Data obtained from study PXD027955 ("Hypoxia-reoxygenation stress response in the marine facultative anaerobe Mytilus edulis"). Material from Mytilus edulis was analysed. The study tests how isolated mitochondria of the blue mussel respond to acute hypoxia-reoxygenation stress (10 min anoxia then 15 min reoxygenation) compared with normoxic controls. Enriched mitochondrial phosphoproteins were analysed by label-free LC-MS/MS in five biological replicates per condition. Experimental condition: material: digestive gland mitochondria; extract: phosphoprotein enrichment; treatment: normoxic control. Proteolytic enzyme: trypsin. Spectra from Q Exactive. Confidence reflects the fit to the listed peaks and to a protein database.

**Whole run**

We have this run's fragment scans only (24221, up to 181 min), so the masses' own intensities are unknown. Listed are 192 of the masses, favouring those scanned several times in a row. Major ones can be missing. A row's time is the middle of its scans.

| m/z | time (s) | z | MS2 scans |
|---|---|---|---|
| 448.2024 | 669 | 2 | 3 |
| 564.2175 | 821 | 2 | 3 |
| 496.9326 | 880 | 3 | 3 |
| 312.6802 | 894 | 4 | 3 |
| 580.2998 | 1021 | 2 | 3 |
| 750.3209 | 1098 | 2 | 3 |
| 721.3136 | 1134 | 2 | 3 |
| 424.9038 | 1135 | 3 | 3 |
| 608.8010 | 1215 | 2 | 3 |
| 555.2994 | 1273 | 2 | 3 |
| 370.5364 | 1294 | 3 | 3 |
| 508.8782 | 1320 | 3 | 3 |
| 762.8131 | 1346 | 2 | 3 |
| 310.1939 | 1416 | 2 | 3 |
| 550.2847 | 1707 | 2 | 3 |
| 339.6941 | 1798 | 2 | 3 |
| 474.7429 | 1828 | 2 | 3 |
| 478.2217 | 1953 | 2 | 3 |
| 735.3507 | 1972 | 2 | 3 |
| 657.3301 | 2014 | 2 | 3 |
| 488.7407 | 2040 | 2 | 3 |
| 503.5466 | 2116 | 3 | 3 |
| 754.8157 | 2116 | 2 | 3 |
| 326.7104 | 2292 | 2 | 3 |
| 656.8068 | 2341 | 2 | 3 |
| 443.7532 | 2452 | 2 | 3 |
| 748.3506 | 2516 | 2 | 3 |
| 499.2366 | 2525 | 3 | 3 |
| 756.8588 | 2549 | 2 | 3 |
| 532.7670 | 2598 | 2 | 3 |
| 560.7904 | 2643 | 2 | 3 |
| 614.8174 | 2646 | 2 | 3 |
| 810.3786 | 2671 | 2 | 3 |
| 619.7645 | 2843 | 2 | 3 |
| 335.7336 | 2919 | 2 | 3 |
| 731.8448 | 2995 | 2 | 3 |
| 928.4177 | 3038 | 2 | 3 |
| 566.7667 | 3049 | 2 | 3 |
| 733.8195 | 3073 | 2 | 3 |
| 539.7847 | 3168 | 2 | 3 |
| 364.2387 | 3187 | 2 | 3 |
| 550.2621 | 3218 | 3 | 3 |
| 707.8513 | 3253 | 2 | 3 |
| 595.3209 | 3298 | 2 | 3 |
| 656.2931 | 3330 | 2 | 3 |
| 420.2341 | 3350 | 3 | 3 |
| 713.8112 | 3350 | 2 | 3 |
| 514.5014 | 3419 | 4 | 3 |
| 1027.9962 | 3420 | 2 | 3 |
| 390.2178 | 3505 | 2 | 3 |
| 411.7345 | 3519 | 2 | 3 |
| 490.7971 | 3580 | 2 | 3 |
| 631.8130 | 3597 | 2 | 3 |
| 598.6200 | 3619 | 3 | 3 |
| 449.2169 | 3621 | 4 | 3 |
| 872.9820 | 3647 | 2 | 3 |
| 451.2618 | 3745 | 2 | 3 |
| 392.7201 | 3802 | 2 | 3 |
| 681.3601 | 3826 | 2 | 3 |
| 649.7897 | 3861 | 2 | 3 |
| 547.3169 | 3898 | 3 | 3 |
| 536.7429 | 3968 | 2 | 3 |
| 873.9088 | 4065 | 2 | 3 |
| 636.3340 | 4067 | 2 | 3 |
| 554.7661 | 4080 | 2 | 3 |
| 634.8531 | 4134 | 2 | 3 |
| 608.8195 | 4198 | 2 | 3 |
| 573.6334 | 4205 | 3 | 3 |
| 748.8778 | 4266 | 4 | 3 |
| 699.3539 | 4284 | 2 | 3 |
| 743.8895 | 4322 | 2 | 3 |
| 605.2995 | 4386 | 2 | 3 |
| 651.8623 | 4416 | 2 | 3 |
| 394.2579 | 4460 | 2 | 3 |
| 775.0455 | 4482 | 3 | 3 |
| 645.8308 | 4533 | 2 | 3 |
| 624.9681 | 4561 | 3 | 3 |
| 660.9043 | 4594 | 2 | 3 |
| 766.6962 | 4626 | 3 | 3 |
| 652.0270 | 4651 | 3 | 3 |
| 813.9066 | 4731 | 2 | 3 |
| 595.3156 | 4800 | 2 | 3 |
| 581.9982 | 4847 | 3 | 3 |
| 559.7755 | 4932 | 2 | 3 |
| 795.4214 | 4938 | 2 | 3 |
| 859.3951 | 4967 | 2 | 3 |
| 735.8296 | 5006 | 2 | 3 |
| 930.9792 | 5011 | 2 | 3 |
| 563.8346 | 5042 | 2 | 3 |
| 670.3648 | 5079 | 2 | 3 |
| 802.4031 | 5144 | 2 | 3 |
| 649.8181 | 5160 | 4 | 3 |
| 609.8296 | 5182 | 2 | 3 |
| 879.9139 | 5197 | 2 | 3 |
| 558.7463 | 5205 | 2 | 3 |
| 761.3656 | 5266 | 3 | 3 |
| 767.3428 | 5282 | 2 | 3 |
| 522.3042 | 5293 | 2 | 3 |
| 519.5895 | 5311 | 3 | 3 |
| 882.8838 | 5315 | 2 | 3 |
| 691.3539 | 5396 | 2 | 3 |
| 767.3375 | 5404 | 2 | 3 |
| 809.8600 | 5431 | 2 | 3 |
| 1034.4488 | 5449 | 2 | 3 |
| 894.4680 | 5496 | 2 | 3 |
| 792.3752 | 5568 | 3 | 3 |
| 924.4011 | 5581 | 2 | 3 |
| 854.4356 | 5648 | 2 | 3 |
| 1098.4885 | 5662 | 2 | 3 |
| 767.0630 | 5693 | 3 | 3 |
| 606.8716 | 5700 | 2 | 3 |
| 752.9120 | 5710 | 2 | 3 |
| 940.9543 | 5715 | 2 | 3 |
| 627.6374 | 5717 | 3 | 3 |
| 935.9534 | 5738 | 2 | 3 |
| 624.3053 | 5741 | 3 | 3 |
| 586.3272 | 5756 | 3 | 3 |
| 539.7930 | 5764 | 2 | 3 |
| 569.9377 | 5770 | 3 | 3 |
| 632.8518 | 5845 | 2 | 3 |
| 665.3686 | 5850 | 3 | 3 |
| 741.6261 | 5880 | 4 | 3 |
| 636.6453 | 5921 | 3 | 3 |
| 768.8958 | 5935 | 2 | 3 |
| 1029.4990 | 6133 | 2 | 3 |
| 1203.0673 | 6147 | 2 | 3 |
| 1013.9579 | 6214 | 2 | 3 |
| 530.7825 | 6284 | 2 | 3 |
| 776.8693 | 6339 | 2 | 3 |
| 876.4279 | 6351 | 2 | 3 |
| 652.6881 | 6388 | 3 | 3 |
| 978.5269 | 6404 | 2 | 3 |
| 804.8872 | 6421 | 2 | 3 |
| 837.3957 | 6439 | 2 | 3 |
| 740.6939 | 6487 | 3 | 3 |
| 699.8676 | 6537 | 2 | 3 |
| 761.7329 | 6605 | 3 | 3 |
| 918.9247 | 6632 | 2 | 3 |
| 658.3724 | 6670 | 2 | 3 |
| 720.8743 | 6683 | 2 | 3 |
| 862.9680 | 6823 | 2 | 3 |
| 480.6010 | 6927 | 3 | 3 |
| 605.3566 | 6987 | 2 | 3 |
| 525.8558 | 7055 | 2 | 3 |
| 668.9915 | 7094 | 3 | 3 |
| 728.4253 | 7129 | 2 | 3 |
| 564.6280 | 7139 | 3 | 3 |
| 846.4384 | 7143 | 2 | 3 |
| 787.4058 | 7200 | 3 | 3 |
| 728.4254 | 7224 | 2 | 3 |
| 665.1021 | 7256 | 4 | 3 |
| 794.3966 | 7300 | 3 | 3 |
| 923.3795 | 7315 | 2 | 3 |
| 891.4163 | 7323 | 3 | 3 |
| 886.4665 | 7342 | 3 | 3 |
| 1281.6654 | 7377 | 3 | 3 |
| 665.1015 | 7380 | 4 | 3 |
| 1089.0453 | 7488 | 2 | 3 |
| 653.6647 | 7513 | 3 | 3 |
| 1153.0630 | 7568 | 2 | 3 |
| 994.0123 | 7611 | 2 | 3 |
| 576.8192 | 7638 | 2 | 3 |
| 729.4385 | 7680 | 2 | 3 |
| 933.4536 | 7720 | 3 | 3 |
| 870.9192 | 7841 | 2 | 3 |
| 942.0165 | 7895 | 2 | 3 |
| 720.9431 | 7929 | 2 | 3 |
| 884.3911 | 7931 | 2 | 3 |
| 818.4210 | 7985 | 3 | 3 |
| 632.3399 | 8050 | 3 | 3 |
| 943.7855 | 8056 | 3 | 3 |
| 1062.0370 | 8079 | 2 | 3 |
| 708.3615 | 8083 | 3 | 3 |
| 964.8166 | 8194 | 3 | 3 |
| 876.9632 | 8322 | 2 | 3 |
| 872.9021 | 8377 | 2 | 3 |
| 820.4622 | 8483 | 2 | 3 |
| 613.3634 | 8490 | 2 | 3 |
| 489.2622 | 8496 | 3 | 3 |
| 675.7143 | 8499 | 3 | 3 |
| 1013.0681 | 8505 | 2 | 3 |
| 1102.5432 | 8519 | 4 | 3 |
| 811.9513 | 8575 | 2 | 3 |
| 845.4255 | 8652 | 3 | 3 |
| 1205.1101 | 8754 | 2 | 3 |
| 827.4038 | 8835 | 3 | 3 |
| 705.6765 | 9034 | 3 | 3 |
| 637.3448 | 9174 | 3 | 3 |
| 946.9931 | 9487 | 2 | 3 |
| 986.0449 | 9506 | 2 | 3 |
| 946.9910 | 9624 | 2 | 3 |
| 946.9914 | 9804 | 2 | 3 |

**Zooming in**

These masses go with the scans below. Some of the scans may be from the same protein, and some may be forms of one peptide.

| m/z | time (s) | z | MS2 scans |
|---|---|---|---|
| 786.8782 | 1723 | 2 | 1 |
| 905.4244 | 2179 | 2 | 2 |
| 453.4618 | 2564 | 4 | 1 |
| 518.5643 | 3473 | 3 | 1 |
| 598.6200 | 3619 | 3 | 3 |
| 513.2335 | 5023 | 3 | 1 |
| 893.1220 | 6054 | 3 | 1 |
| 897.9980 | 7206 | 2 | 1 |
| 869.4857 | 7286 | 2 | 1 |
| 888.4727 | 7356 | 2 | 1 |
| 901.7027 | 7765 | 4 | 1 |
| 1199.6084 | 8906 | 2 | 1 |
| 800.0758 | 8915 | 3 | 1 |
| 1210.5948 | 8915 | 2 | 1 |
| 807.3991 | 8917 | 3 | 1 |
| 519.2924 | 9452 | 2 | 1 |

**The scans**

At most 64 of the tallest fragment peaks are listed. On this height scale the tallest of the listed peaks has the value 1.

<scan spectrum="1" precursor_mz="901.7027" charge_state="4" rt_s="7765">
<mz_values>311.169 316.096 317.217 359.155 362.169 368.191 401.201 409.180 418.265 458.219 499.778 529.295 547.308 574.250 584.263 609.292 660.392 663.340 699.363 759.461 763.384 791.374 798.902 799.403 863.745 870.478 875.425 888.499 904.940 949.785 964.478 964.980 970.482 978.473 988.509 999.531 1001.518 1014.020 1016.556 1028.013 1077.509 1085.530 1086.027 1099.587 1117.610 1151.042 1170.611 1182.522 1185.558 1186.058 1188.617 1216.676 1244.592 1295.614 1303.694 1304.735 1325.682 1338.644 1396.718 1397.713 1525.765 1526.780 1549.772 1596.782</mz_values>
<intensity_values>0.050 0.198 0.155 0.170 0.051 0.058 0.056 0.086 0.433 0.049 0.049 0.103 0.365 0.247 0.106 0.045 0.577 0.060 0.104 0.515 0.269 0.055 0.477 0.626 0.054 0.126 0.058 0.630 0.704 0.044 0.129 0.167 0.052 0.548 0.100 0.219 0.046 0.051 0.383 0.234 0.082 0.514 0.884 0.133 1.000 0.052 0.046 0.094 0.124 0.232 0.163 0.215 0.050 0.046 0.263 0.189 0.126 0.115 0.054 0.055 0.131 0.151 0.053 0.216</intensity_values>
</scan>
Peptide call: GPVNTDKYLSIHAEAPDFVDMSVTQEVLETGIK
ID confidence: very strong, 99%
From: ATP synthase subunit beta (Q6PTH6)
Annotation: 1117.61: y10, 1086.03: b20^2 M+1, 904.94: b17^2, 888.50: y8, 799.40: b15^2 M+1, 660.39: y6, 978.47: b18^2, 759.46: y7, 1085.53: b20^2, 798.90: b15^2, 418.27: y4, 1016.56: y9, 547.31: y5, 763.38: b14^2, 1303.69: y12, 574.25: internal-PDFVD, 1028.01: b19^2, 1186.06: b22-NH3^2, 999.53: y9-NH3, 1596.78: b15, 1216.68: y11, 359.16: internal-TQE, 1188.62: b11, 317.22: y3, 1526.78: b14 M+1, 1099.59: y10-H2O, 1525.77: b14, 870.48: y8-H2O, 1325.68: b12, 1185.56: b22-H2O^2, 584.26: b6, 529.30: y5-H2O, 988.51: b9, 409.18: internal-HAEA, 663.34: b12^2, 368.19: b4, 875.43: b8, 401.20: internal-LETG, 1397.71: b13 M+1, 1396.72: b13, 1549.77: y14, 1151.04: b21^2, 970.48: b9-H2O, 362.17: internal-DFV, 311.17: internal-PVN, 499.78: y9-H2O^2, 1170.61: b11-H2O

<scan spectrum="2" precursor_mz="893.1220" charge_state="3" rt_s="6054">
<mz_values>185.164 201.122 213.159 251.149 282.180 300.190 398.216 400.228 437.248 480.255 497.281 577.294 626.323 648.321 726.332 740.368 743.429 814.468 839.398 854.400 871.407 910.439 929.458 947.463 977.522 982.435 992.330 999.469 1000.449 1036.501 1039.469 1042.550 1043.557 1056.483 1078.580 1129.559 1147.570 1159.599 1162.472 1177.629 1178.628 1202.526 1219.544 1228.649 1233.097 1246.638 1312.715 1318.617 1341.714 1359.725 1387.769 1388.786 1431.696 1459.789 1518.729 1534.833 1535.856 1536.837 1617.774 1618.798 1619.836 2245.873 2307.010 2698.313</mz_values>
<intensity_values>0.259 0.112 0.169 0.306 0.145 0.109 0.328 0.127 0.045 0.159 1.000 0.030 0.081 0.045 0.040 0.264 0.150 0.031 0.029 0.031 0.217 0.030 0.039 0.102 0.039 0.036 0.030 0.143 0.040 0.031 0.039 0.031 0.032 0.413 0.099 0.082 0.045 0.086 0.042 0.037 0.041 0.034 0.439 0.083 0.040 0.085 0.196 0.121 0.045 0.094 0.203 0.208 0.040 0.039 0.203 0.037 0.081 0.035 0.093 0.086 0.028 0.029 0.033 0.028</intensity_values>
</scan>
Peptide call: VISLTDDTSKVSLVYGQMNEPPGAR
ID confidence: very strong, 99%
From: ATP synthase subunit beta (Q6PTH6)
Annotation: 497.28: y5, 1219.54: y11, 1056.48: y10, 740.37: y7, 185.16: a2, 871.41: y8, 1518.73: y14, 213.16: b2, 480.26: y5-NH3, 282.18: b3-H2O, 999.47: y9, 400.23: y4, 1318.62: y12, 201.12: internal-IS, 300.19: b3, 1359.73: b13, 1246.64: b12, 1228.65: b12-H2O, 626.32: y6, 1341.71: b13-H2O, 1233.10: y23^2, 1431.70: y13, 1039.47: y10-NH3, 982.44: y9-NH3, 1202.53: y11-NH3

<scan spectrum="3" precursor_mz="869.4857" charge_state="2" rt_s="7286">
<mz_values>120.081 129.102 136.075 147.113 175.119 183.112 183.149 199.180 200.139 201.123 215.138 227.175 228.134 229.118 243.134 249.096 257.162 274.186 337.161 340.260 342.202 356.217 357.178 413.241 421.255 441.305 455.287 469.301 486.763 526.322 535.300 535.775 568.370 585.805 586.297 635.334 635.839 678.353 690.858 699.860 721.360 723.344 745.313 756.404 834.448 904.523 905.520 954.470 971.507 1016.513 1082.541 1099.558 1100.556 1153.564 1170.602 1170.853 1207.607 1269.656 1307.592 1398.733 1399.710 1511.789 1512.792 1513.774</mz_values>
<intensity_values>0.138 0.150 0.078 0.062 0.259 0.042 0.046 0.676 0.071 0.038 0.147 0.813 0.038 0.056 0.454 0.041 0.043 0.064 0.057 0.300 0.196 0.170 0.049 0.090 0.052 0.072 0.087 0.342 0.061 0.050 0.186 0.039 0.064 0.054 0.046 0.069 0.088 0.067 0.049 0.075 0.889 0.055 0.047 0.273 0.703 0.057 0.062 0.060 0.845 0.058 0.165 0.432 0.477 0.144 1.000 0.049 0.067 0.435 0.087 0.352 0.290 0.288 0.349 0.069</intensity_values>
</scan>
Peptide call: LILEVAQHLGENFVR
ID confidence: very strong, 99%
From: ATP synthase subunit beta (Q6PTH6)
Annotation: 1170.60: y10, 721.36: y6, 971.51: y8, 227.18: b2, 834.45: y7, 199.18: a2, 1100.56: y9 M+1, 243.13: internal-LE, 1269.66: y11, 1099.56: y9, 1512.79: y13 M+1, 469.30: b4, 340.26: b3, 1511.79: y13, 756.40: y13^2, 175.12: y1, 342.20: internal-LEV, 535.30: y4, 356.22: internal-ILE, 1082.54: y9-NH3, 215.14: internal-LE-CO, 1153.56: y10-NH3, 120.08: imm. F, 413.24: internal-LEVA, 635.84: y11^2 M+1, 455.29: internal-ILEV, 699.86: y12^2, 441.31: a4, 635.33: y11^2, 274.19: y2, 568.37: b5, 905.52: b8 M+1, 954.47: y8-NH3, 337.16: internal-AQH, 904.52: b8, 229.12: internal-EV, 585.81: y10^2, 421.26: y3, 690.86: y12-H2O^2, 257.16: y2-NH3, 201.12: internal-EV-CO

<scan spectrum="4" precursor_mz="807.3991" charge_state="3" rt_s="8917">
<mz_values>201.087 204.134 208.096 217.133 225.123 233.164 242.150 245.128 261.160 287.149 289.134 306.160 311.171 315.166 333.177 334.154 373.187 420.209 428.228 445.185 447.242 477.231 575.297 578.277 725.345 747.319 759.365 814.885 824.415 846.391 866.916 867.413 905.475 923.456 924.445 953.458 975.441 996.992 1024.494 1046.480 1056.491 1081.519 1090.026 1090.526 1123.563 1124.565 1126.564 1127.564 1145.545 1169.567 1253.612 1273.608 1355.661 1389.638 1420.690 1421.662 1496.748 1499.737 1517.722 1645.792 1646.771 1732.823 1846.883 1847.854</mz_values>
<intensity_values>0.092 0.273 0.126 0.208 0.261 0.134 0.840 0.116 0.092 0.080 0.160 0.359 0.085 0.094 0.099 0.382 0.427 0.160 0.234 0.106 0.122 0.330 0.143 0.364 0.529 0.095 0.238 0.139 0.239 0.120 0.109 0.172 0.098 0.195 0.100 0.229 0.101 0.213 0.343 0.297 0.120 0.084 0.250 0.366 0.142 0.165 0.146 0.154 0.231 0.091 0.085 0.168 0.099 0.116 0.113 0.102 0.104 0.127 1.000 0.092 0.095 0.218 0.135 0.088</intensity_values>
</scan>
Peptide call: IQWFLSQPFQVAEVFTGSEGK with a sodium ion in place of a proton (+21.982 Da); the site is not settled
ID confidence: strong, 90%
From: ATP synthase subunit beta (Q6PTH6)
Annotation: 1517.72: y14, 242.15: b2, 725.35: y7, 373.19: internal-QPF, 334.15: internal-WF, 1090.53: y19^2 M+1, 578.28: y6, 306.16: internal-WF-CO, 477.23: y5, 1046.48: y10, 204.13: y2, 225.12: b2-NH3, 1090.03: y19^2, 824.42: y8, 759.37: y14^2, 428.23: b3, 1145.55: y11, 1732.82: y16, 996.99: y18^2, 217.13: internal-PF-CO, 923.46: y17^2, 867.41: y16^2 M+1, 1273.61: y12, 420.21: y4, 575.30: b4, 814.89: y15-NH3^2, 233.16: internal-FL-CO, 447.24: internal-WFL, 245.13: internal-PF, 1420.69: y13, 866.92: y16^2, 975.44: y9, 333.18: y3, 315.17: y3-H2O, 1645.79: y15, 261.16: internal-FL, 1081.52: y19-NH3^2

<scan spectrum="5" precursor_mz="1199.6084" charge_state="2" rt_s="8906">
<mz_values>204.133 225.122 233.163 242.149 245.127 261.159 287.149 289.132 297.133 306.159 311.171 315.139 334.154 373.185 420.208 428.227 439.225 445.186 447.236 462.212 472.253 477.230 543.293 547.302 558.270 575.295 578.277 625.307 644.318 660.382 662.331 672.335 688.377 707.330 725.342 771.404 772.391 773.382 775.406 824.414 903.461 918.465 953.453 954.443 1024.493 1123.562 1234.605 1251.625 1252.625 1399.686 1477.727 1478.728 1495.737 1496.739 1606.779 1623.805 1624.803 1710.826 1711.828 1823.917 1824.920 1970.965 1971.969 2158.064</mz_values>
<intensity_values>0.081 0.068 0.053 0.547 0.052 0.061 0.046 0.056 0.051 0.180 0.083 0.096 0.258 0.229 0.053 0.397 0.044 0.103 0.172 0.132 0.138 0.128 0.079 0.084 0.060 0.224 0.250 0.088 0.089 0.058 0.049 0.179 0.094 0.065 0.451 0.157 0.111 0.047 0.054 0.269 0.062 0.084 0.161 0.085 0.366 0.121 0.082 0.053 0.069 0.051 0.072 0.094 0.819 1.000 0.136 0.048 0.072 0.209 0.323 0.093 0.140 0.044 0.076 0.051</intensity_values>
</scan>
Against scan 4, this peptide measures about 21.97 Da lighter. The peaks in common include that scan's b3, b4, y2, y4, y5, y6, y7 and y8. Moved by the same mass: that scan's y9 to 953.45, y10 to 1024.49, y11 to 1123.56, y12 to 1251.63, y14 to 1495.74.
Peptide call: IQWFLSQPFQVAEVFTGSEGK
ID confidence: very strong, 99%
From: ATP synthase subunit beta (Q6PTH6)
Annotation: 1496.74: y14 M+1, 1495.74: y14, 242.15: b2, 725.34: y7, 428.23: b3, 1024.49: y10, 1711.83: y16 M+1, 824.41: y8, 334.15: internal-WF, 578.28: y6, 373.19: internal-QPF, 575.30: b4, 1710.83: y16, 306.16: internal-WF-CO, 672.34: internal-PFQVAE, 447.24: internal-WFL, 953.45: y9, 1824.92: y17 M+1, 472.25: internal-PFQV, 1606.78: y15-NH3, 462.21: internal-QWF, 477.23: y5, 1123.56: y11, 1478.73: y14-NH3, 688.38: b5, 1823.92: y17, 547.30: a4, 1234.61: y12-NH3, 204.13: y2, 543.29: internal-PFQVA, 1971.97: y18 M+1, 1477.73: y14-H2O, 1624.80: y15 M+1, 1252.63: y12 M+1, 225.12: b2-NH3, 707.33: y7-H2O, 903.46: b7, 261.16: internal-FL, 558.27: b4-NH3, 660.38: a5, 775.41: b6, 1251.63: y12, 420.21: y4, 233.16: internal-FL-CO, 245.13: internal-PF, 1623.81: y15, 1970.97: y18

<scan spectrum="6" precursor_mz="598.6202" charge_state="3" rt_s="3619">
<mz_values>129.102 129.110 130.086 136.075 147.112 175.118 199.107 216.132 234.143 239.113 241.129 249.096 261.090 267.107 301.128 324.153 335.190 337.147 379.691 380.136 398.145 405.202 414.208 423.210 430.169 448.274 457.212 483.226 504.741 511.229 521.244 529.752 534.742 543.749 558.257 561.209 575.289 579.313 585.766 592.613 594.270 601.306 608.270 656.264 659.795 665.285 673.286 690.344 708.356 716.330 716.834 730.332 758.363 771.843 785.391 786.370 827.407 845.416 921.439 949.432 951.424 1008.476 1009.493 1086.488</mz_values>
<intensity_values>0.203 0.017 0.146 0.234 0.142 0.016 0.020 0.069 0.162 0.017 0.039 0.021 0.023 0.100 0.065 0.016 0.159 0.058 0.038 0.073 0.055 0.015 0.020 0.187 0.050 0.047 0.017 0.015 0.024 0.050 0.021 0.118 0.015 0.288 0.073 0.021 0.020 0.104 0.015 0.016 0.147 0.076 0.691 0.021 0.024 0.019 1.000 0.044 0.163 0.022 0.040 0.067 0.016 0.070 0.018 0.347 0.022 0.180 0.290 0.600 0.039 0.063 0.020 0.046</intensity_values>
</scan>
Peptide call: TREGNDLYHEMITSK
ID confidence: very strong, 99%
From: ATP synthase subunit beta (Q6PTH6)
Annotation: 673.29: b6, 608.27: b10^2, 949.43: b8, 786.37: b7, 921.44: a8, 543.75: b9^2, 136.08: imm. Y, 129.10: y1-H2O, 423.21: y7^2, 845.42: y7, 708.36: y6, 234.14: y2, 335.19: y3, 130.09: y1-NH3, 147.11: y1, 579.31: y5, 267.11: internal-HE, 558.26: b5, 380.14: internal-HEM-H2O, 771.84: b13-H2O^2, 216.13: y2-H2O, 730.33: b12^2, 301.13: internal-YH, 1008.48: y8, 337.15: b6^2, 398.15: internal-HEM, 511.23: internal-HEMI, 430.17: internal-YHE, 448.27: y4, 1086.49: b9, 690.34: y6-H2O, 241.13: b2-NH3, 504.74: y8^2, 261.09: internal-EM, 827.41: y7-H2O, 656.26: b6-NH3, 561.21: internal-YHEM, 249.10: internal-HE-H2O, 414.21: y7-H2O^2, 457.21: internal-REGN, 239.11: internal-HE-CO, 592.61: precursor-H2O^3, 534.74: b9-H2O^2

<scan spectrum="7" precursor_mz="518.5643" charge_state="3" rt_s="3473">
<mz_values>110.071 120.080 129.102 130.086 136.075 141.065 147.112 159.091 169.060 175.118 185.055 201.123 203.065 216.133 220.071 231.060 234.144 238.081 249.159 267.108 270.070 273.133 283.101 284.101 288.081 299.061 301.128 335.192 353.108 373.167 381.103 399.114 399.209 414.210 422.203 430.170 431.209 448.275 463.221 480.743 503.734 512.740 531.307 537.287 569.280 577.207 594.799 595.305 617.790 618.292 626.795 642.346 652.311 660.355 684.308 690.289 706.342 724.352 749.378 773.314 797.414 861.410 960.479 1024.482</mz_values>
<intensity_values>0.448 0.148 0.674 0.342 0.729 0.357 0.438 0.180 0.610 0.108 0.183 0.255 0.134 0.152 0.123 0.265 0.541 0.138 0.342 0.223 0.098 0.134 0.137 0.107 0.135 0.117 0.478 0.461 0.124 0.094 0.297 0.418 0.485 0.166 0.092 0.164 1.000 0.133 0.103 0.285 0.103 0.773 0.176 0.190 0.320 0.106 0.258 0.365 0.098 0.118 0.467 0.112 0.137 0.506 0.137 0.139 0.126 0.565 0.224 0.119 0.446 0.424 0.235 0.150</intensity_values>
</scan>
Relative to scan 6, this peptide measures about 240.17 Da lighter. Shared peaks include scan 6's y1, y2, y3 and y4.
Peptide call: EGN[+0.9840]DLYHEM[+15.9949]ITSK
ID confidence: very strong, 98%
From: ATP synthase subunit beta (Q6PTH6)
Annotation: 431.21: y7^2, 512.74: y8^2, 136.08: imm. Y, 129.10: y1-H2O, 169.06: b2-H2O, 724.35: y6, 234.14: y2, 660.36: y6-CH4SO, 399.21: y7-CH4SO^2, 301.13: internal-YH, 626.80: y10^2, 335.19: y3, 110.07: imm. H, 797.41: y7-CH4SO, 147.11: y1, 861.41: y7, 399.11: b4-H2O, 595.31: y5, 130.09: y1-NH3, 569.28: y9^2, 480.74: y8-CH4SO^2, 231.06: internal-N[+0.9840]D, 594.80: y10-CH4SO^2, 960.48: y8-CH4SO, 267.11: internal-HE, 537.29: y9-CH4SO^2, 414.21: internal-LYH, 430.17: internal-YHE, 216.13: y2-H2O, 1024.48: y8, 684.31: y11^2, 652.31: y11-CH4SO^2, 288.08: internal-GN[+0.9840]D, 273.13: internal-YH-CO, 203.07: internal-N[+0.9840]D-CO, 448.28: y4, 706.34: y6-H2O, 618.29: y10-H2O^2 M+1, 577.21: internal-YHEM[+15.9949], 503.73: y8-H2O^2, 617.79: y10-H2O^2, 422.20: y7-H2O^2

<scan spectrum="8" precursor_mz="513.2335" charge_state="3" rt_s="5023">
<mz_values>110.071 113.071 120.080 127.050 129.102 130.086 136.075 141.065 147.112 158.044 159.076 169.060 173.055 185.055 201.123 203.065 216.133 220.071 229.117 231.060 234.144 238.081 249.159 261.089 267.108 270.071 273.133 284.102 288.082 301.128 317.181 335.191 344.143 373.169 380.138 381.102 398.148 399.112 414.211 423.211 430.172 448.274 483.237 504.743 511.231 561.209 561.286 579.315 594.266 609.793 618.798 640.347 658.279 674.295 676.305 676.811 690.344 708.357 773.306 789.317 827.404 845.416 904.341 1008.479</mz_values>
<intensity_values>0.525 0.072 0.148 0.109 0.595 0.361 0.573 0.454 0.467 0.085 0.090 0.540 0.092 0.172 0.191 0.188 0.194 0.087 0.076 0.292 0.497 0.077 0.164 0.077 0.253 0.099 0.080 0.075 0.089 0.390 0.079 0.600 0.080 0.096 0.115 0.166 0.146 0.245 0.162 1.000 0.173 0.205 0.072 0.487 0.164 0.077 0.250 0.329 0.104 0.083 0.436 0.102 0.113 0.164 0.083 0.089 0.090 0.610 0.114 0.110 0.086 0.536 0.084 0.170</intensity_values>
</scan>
Against scan 7, this peptide measures about 15.99 Da lighter. Shared peaks include scan 7's y1, y2, y3 and y4. Moved by the same mass, divided by the ion's charge: that scan's y5 to 579.32, y6 to 708.36, y7 to 845.42, y7^2 to 423.21, y8 to 1008.48.
Peptide call: EGN[+0.9840]DLYHEMITSK
ID confidence: very strong, 98%
From: ATP synthase subunit beta (Q6PTH6)
Annotation: 423.21: y7^2, 708.36: y6, 335.19: y3, 129.10: y1-H2O, 136.08: imm. Y, 169.06: b2-H2O, 845.42: y7, 110.07: imm. H, 234.14: y2, 504.74: y8^2, 147.11: y1, 618.80: y10^2, 301.13: internal-YH, 130.09: y1-NH3, 579.32: y5, 231.06: internal-N[+0.9840]D, 267.11: internal-HE, 561.29: y9^2, 399.11: b4-H2O, 448.27: y4, 216.13: y2-H2O, 201.12: internal-DL-CO, 203.07: internal-N[+0.9840]D-CO, 430.17: internal-YHE, 1008.48: y8, 511.23: internal-HEMI, 414.21: internal-LYH, 398.15: internal-HEM, 380.14: internal-HEM-H2O, 173.06: internal-GN[+0.9840], 159.08: a2, 690.34: y6-H2O, 288.08: internal-GN[+0.9840]D, 676.81: y11^2 M+1, 827.40: y7-H2O, 676.31: y11^2, 609.79: y10-H2O^2, 273.13: internal-YH-CO, 344.14: internal-N[+0.9840]DL, 317.18: y3-H2O, 261.09: internal-EM, 561.21: internal-YHEM, 229.12: internal-DL

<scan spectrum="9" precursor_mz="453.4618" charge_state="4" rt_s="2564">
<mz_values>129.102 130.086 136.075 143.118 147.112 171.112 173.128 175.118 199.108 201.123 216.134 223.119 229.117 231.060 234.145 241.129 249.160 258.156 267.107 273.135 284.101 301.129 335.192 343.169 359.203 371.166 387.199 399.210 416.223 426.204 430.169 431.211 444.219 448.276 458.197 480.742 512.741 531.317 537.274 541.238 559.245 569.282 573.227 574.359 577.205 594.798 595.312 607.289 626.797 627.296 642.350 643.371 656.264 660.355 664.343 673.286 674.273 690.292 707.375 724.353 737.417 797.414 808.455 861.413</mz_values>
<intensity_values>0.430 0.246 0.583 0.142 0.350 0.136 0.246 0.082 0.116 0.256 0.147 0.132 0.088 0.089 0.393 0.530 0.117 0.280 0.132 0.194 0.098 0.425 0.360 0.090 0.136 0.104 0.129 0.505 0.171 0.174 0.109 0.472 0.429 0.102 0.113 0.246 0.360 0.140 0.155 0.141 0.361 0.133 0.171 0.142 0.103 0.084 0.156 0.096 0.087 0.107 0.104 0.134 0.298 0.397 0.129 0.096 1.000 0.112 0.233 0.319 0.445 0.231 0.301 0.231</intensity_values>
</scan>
Relative to scan 7, the neutral mass is about 257.15 Da heavier. The peaks in common include scan 7's y4, y5, y6, y7, y7^2, y8^2, y9^2 and y10^2.
Peptide call: TREGN[+0.9840]DLYHEM[+15.9949]ITSK
ID confidence: very strong, 99%
From: ATP synthase subunit beta (Q6PTH6)
Annotation: 674.27: b6, 136.08: imm. Y, 241.13: b2-NH3, 399.21: y7-CH4SO^2, 431.21: y7^2, 129.10: y1-H2O, 444.22: b4, 301.13: internal-YH, 660.36: y6-CH4SO, 234.15: y2, 559.25: b5, 335.19: y3, 512.74: y8^2, 147.11: y1, 724.35: y6, 656.26: b6-H2O, 258.16: b2, 201.12: internal-DL-CO, 130.09: y1-NH3, 480.74: y8-CH4SO^2, 797.41: y7-CH4SO, 861.41: y7, 273.14: internal-YH-CO, 426.20: b4-H2O, 416.22: a4, 595.31: y5, 216.13: y2-H2O, 541.24: b5-H2O, 359.20: a3, 569.28: y9^2, 267.11: internal-HE, 387.20: b3, 458.20: internal-REGN[+0.9840], 430.17: internal-YHE, 627.30: y10^2 M+1, 577.21: internal-YHEM[+15.9949], 448.28: y4, 231.06: internal-N[+0.9840]D, 229.12: internal-DL, 626.80: y10^2, 594.80: y10-CH4SO^2

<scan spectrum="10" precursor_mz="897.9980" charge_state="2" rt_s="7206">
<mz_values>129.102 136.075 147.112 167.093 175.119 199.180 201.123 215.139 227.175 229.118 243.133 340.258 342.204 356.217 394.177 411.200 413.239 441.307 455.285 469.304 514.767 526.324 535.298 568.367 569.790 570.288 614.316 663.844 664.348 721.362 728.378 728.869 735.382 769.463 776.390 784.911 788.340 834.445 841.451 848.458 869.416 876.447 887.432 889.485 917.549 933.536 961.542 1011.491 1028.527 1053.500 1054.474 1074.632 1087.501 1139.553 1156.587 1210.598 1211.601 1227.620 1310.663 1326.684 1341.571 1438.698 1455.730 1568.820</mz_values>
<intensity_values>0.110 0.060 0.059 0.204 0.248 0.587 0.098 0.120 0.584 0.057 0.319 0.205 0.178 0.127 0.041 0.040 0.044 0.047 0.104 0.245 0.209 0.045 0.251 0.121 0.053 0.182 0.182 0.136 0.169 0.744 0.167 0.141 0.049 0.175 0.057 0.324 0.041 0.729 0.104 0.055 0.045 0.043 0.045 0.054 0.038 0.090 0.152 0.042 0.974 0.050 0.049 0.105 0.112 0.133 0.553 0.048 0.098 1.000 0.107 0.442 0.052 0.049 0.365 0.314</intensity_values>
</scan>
Compared with scan 3, the neutral mass is about 57.02 Da heavier. The peaks in common include that scan's b2, b3, b4, b5, y1, y4, y6 and y7. Moved by the same mass, divided by the ion's charge: scan 3's b8 to 961.54, y8 to 1028.53, y9 to 1156.59, y10 to 1227.62, y10^2 to 614.32.
Peptide call: LILEVAQH[+57.0215]LGENFVR
ID confidence: strong, 90%
From: ATP synthase subunit beta (Q6PTH6)
Annotation: 1227.62: y10, 1028.53: y8, 721.36: y6, 834.45: y7, 199.18: a2, 227.18: b2, 1156.59: y9, 1326.68: y11, 1455.73: y12, 784.91: y13^2, 243.13: internal-LE, 1568.82: y13, 535.30: y4, 175.12: y1, 469.30: b4, 514.77: y8^2, 340.26: b3, 614.32: y10^2, 570.29: y9-NH3^2, 342.20: internal-LEV, 664.35: y5, 728.38: y12^2, 961.54: b8, 663.84: y11^2, 1139.55: y9-NH3, 356.22: internal-ILE, 568.37: b5, 215.14: internal-LE-CO, 1074.63: b9, 841.45: y14^2, 455.29: internal-ILEV, 201.12: internal-EV-CO, 229.12: internal-EV, 776.39: y13-NH3^2, 889.49: precursor-NH3^2, 569.79: y9-H2O^2, 1438.70: y12-NH3, 1210.60: y10-NH3, 441.31: a4, 413.24: internal-LEVA, 1011.49: y8-NH3

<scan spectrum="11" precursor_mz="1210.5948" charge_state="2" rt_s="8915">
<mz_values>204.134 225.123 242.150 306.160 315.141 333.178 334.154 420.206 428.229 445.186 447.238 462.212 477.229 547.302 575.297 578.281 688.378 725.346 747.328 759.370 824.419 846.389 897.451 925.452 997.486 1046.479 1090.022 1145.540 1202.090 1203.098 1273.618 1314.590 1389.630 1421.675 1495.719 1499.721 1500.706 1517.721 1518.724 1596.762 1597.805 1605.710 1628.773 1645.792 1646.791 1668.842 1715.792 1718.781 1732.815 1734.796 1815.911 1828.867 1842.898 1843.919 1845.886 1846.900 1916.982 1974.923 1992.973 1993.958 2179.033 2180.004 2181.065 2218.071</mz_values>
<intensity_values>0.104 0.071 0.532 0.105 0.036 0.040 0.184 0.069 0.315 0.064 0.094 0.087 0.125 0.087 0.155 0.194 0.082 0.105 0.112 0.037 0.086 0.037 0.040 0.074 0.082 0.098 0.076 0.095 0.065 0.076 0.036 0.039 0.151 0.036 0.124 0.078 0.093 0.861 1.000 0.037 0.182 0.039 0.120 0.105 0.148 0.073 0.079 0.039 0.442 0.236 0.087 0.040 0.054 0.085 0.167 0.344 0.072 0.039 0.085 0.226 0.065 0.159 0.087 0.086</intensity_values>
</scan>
Same neutral mass as scan 4, in a different charge state and at about the same time. The peaks in common include that scan's y10, y11, y12, y14, y14^2, y15, y16 and y19^2.
Peptide call: IQWFLSQPFQVAEVFTGSEGK plus a sodium ion in place of a proton (+21.982 Da), site not determined
ID confidence: strong, 90%
From: ATP synthase subunit beta (Q6PTH6)
Annotation: 1518.72: y14 M+1, 1517.72: y14, 242.15: b2, 1732.82: y16, 1846.90: y17 M+1, 428.23: b3, 578.28: y6, 334.15: internal-WF, 1845.89: y17, 575.30: b4, 1646.79: y15 M+1, 477.23: y5, 1628.77: y15-NH3, 306.16: internal-WF-CO, 725.35: y7, 1645.79: y15, 204.13: y2, 1046.48: y10, 1145.54: y11, 447.24: internal-WFL, 1500.71: y14-NH3, 462.21: internal-QWF, 547.30: a4, 824.42: y8, 1992.97: y18, 688.38: b5, 1715.79: y16-NH3, 1499.72: y14-H2O, 1090.02: y19^2, 225.12: b2-NH3, 420.21: y4, 2179.03: y19, 1202.09: precursor-NH3^2, 1842.90: b15, 1828.87: y17-NH3, 333.18: y3, 1974.92: y18-H2O, 759.37: y14^2, 1596.76: b13, 1273.62: y12

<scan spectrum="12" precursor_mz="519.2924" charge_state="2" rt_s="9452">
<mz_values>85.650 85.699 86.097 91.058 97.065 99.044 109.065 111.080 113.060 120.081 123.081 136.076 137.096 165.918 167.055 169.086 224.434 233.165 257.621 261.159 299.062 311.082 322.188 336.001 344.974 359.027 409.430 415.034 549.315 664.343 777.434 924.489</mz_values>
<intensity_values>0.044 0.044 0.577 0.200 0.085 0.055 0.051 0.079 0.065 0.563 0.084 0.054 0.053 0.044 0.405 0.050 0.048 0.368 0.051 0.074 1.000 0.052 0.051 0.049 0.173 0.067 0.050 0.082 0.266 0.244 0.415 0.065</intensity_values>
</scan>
Peptide call: LFIDNIFR
ID confidence: very strong, 99%
From: ATP synthase subunit beta (Q6PTH6)
Annotation: 86.10: imm. L/I, 120.08: imm. F, 777.43: y6, 233.17: a2, 549.32: y4, 664.34: y5, 261.16: b2, 924.49: y7, 322.19: y2

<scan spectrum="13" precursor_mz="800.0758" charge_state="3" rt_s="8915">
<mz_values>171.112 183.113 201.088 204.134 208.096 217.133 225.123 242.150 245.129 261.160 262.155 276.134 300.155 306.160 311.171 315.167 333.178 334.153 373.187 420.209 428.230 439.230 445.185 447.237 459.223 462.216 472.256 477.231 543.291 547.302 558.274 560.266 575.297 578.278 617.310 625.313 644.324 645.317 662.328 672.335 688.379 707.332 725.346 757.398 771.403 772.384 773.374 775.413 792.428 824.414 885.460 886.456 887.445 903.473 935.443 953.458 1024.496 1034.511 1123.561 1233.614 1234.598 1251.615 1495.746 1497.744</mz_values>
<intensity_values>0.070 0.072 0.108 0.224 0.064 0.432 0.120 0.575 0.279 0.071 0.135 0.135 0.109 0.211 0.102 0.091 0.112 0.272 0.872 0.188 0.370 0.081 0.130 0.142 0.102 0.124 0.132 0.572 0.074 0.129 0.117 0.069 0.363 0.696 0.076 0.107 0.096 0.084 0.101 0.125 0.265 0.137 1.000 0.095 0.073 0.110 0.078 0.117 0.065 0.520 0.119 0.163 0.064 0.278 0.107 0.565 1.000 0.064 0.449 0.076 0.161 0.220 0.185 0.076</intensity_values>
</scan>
Same neutral mass as scan 5, at another charge and at about the same time. Recurring here: that scan's y6, y7, y8, y9, y10, y11, y12 and y14.
Peptide call: IQWFLSQPFQVAEVFTGSEGK
ID confidence: very strong, 99%
From: ATP synthase subunit beta (Q6PTH6)
Annotation: 725.35: y7, 1024.50: y10, 373.19: internal-QPF, 578.28: y6, 242.15: b2, 477.23: y5, 953.46: y9, 824.41: y8, 1123.56: y11, 217.13: internal-PF-CO, 428.23: b3, 575.30: b4, 245.13: internal-PF, 903.47: b7, 334.15: internal-WF, 688.38: b5, 204.13: y2, 1251.62: y12, 306.16: internal-WF-CO, 420.21: y4, 1495.75: y14, 1234.60: y12-NH3, 447.24: internal-WFL, 707.33: y7-H2O, 276.13: internal-FQ, 472.26: internal-PFQV, 547.30: a4, 672.34: internal-PFQVAE, 462.22: internal-QWF, 225.12: b2-NH3, 885.46: b7-H2O, 775.41: b6, 558.27: b4-NH3, 333.18: y3, 300.16: internal-VAE, 201.09: internal-AE, 935.44: y9-H2O, 459.22: y5-H2O, 757.40: b6-H2O, 315.17: y3-H2O, 617.31: y12-H2O^2, 1233.61: y12-H2O, 543.29: internal-PFQVA, 261.16: internal-FL, 171.11: internal-VA, 560.27: y6-H2O

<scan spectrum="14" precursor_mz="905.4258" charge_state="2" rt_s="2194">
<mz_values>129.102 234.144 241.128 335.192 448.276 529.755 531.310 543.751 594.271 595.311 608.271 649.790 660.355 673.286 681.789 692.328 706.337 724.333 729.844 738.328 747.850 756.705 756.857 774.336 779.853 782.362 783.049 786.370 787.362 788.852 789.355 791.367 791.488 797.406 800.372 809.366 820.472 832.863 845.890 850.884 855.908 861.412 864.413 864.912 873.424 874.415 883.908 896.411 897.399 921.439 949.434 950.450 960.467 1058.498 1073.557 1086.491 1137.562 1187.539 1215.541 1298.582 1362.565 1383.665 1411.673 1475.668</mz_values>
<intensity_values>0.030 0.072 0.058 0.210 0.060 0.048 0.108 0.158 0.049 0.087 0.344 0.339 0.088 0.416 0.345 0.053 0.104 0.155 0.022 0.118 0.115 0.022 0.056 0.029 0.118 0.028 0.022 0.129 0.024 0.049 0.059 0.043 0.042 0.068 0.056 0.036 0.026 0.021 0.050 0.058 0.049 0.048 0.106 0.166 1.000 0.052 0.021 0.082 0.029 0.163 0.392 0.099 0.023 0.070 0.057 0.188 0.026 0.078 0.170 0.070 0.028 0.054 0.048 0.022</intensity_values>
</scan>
Relative to scan 9, the neutral mass is about 0.98 Da lighter. The peaks in common include scan 9's y2, y3, y4, y5 and y7. Shifted by that mass: scan 9's b6 to 673.29.
Peptide call: TREGNDLYHEM[+15.9949]ITSK
ID confidence: very strong, 99%
From: ATP synthase subunit beta (Q6PTH6)
Annotation: 873.42: precursor-CH4SO^2, 673.29: b6, 949.43: b8, 681.79: b11^2, 608.27: b10^2, 335.19: y3, 1086.49: b9, 1215.54: b10, 921.44: a8, 543.75: b9^2, 786.37: b7, 779.85: b13-H2O^2, 738.33: b12^2, 531.31: y5-CH4SO, 706.34: y6-H2O, 660.36: y6-CH4SO, 595.31: y5, 896.41: precursor-H2O^2, 1187.54: a10, 234.14: y2, 1058.50: a9, 448.28: y4, 789.36: b13^2 M+1, 241.13: b2-NH3, 1073.56: y9-CH4SO, 845.89: y14-H2O^2, 788.85: b13^2, 861.41: y7, 129.10: y1-H2O, 1362.57: b11, 1137.56: y9, 1475.67: b12

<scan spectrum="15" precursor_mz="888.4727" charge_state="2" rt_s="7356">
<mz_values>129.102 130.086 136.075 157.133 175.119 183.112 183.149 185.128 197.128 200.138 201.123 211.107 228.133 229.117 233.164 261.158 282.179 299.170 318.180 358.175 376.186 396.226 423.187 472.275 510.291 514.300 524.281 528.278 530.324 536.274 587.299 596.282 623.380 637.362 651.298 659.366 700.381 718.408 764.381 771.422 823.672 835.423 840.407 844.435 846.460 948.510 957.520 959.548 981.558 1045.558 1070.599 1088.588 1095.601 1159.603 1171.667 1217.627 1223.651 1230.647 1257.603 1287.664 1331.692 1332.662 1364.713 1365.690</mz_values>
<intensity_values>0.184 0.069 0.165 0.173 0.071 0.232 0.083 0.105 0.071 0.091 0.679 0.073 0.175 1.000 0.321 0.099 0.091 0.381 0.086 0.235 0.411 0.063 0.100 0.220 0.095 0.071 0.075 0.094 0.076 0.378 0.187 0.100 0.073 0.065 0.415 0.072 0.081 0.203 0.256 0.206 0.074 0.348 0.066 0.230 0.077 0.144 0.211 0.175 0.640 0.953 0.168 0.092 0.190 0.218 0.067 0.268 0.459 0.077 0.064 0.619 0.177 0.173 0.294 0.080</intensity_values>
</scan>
Peptide call: EVFIGANPLAIDLM[+15.9949]EK
ID confidence: strong, 90%
From: mitogen-activated protein kinase (MEDL_46140, A0A8S3TJ04)
Annotation: 229.12: b2, 1045.56: y9, 201.12: a2, 981.56: y9-CH4SO, 1287.66: y12, 1223.65: b12-NH3, 651.30: y5, 376.19: b3, 536.27: y4, 835.42: y7, 233.16: internal-FI-CO, 764.38: y6, 358.18: b3-H2O, 472.28: y4-CH4SO, 1159.60: y10, 771.42: y7-CH4SO, 1095.60: y10-CH4SO, 587.30: y5-CH4SO, 129.10: y1-H2O, 157.13: internal-LA-CO, 948.51: y8, 185.13: internal-LA, 423.19: y3, 261.16: internal-FI, 510.29: internal-PLAID, 528.28: b5-H2O, 282.18: internal-PLA, 318.18: internal-FIG, 1230.65: y11, 623.38: internal-PLAIDL, 211.11: b2-H2O, 130.09: y1-NH3, 396.23: internal-ANPL

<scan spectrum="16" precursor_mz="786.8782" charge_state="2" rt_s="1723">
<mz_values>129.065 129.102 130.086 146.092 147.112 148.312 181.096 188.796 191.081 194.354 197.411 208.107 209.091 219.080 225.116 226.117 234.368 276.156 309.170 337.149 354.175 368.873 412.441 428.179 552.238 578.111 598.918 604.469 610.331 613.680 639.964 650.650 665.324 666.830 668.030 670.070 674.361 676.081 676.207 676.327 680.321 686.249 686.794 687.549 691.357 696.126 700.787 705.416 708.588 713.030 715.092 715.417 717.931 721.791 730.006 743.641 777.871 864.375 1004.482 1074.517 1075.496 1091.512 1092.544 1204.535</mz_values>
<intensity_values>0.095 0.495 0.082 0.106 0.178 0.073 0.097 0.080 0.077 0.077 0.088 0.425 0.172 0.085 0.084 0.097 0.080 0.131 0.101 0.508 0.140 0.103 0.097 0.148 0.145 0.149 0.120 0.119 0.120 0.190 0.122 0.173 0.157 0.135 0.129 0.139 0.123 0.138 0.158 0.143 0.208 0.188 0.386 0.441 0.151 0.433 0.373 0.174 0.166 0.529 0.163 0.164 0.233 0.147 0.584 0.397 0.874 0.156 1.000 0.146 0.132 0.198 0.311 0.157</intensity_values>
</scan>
Peptide call: QPQQSPTDNSTLEK
ID confidence: very strong, 99%
From: EXOC3 (MEDL_55763, A0A8S3UBG7)
Annotation: 1004.48: y9, 777.87: precursor-H2O^2, 337.15: b3-NH3, 129.10: y1-H2O, 208.11: b2-H2O, 1091.51: y10, 147.11: y1, 209.09: b2-NH3, 864.38: b8-H2O, 691.36: y6, 552.24: b5-NH3, 354.18: b3, 276.16: y2, 226.12: b2, 130.09: y1-NH3

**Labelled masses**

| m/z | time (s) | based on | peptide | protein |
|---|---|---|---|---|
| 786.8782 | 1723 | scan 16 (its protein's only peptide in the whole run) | QPQQSPTDNSTLEK | EXOC3 (A0A8S3UBG7) (rests on one peptide) |
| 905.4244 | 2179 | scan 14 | TREGNDLYHEM[+15.9949]ITSK | ATP synthase subunit beta (Q6PTH6) |
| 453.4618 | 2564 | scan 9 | TREGN[+0.9840]DLYHEM[+15.9949]ITSK | ATP synthase subunit beta (Q6PTH6) |
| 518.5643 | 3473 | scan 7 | EGN[+0.9840]DLYHEM[+15.9949]ITSK | ATP synthase subunit beta (Q6PTH6) |
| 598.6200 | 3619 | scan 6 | TREGNDLYHEMITSK | ATP synthase subunit beta (Q6PTH6) |
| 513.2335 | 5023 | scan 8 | EGN[+0.9840]DLYHEMITSK | ATP synthase subunit beta (Q6PTH6) |
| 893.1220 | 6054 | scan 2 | VISLTDDTSKVSLVYGQMNEPPGAR | ATP synthase subunit beta (Q6PTH6) |
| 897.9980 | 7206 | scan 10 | LILEVAQH[+57.0215]LGENFVR | ATP synthase subunit beta (Q6PTH6) |
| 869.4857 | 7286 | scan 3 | LILEVAQHLGENFVR | ATP synthase subunit beta (Q6PTH6) |
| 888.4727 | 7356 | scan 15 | EVFIGANPLAIDLM[+15.9949]EK | mitogen-activated protein kinase (A0A8S3TJ04) |
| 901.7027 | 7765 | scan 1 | GPVNTDKYLSIHAEAPDFVDMSVTQEVLETGIK | ATP synthase subunit beta (Q6PTH6) |
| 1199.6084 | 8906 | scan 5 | IQWFLSQPFQVAEVFTGSEGK | ATP synthase subunit beta (Q6PTH6) |
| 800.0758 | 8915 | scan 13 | IQWFLSQPFQVAEVFTGSEGK | ATP synthase subunit beta (Q6PTH6) |
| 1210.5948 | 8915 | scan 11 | IQWFLSQPFQVAEVFTGSEGK with a sodium ion in place of a proton (+21.982 Da) (unlocalised) | ATP synthase subunit beta (Q6PTH6) |
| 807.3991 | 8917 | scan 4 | IQWFLSQPFQVAEVFTGSEGK with a sodium ion in place of a proton (+21.982 Da) (unlocalised) | ATP synthase subunit beta (Q6PTH6) |
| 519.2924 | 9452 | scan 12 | LFIDNIFR | ATP synthase subunit beta (Q6PTH6) |

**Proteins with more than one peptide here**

- Scans 1, 2, 3, 4, 5, 6, 7, 8, 9, 10, 11, 12, 13 and 14: 7 peptides of ATP synthase subunit beta (Q6PTH6). These scans cover residues 18-32, 79-111, 163-202, 226-233 and 383-403 of its 427 residues.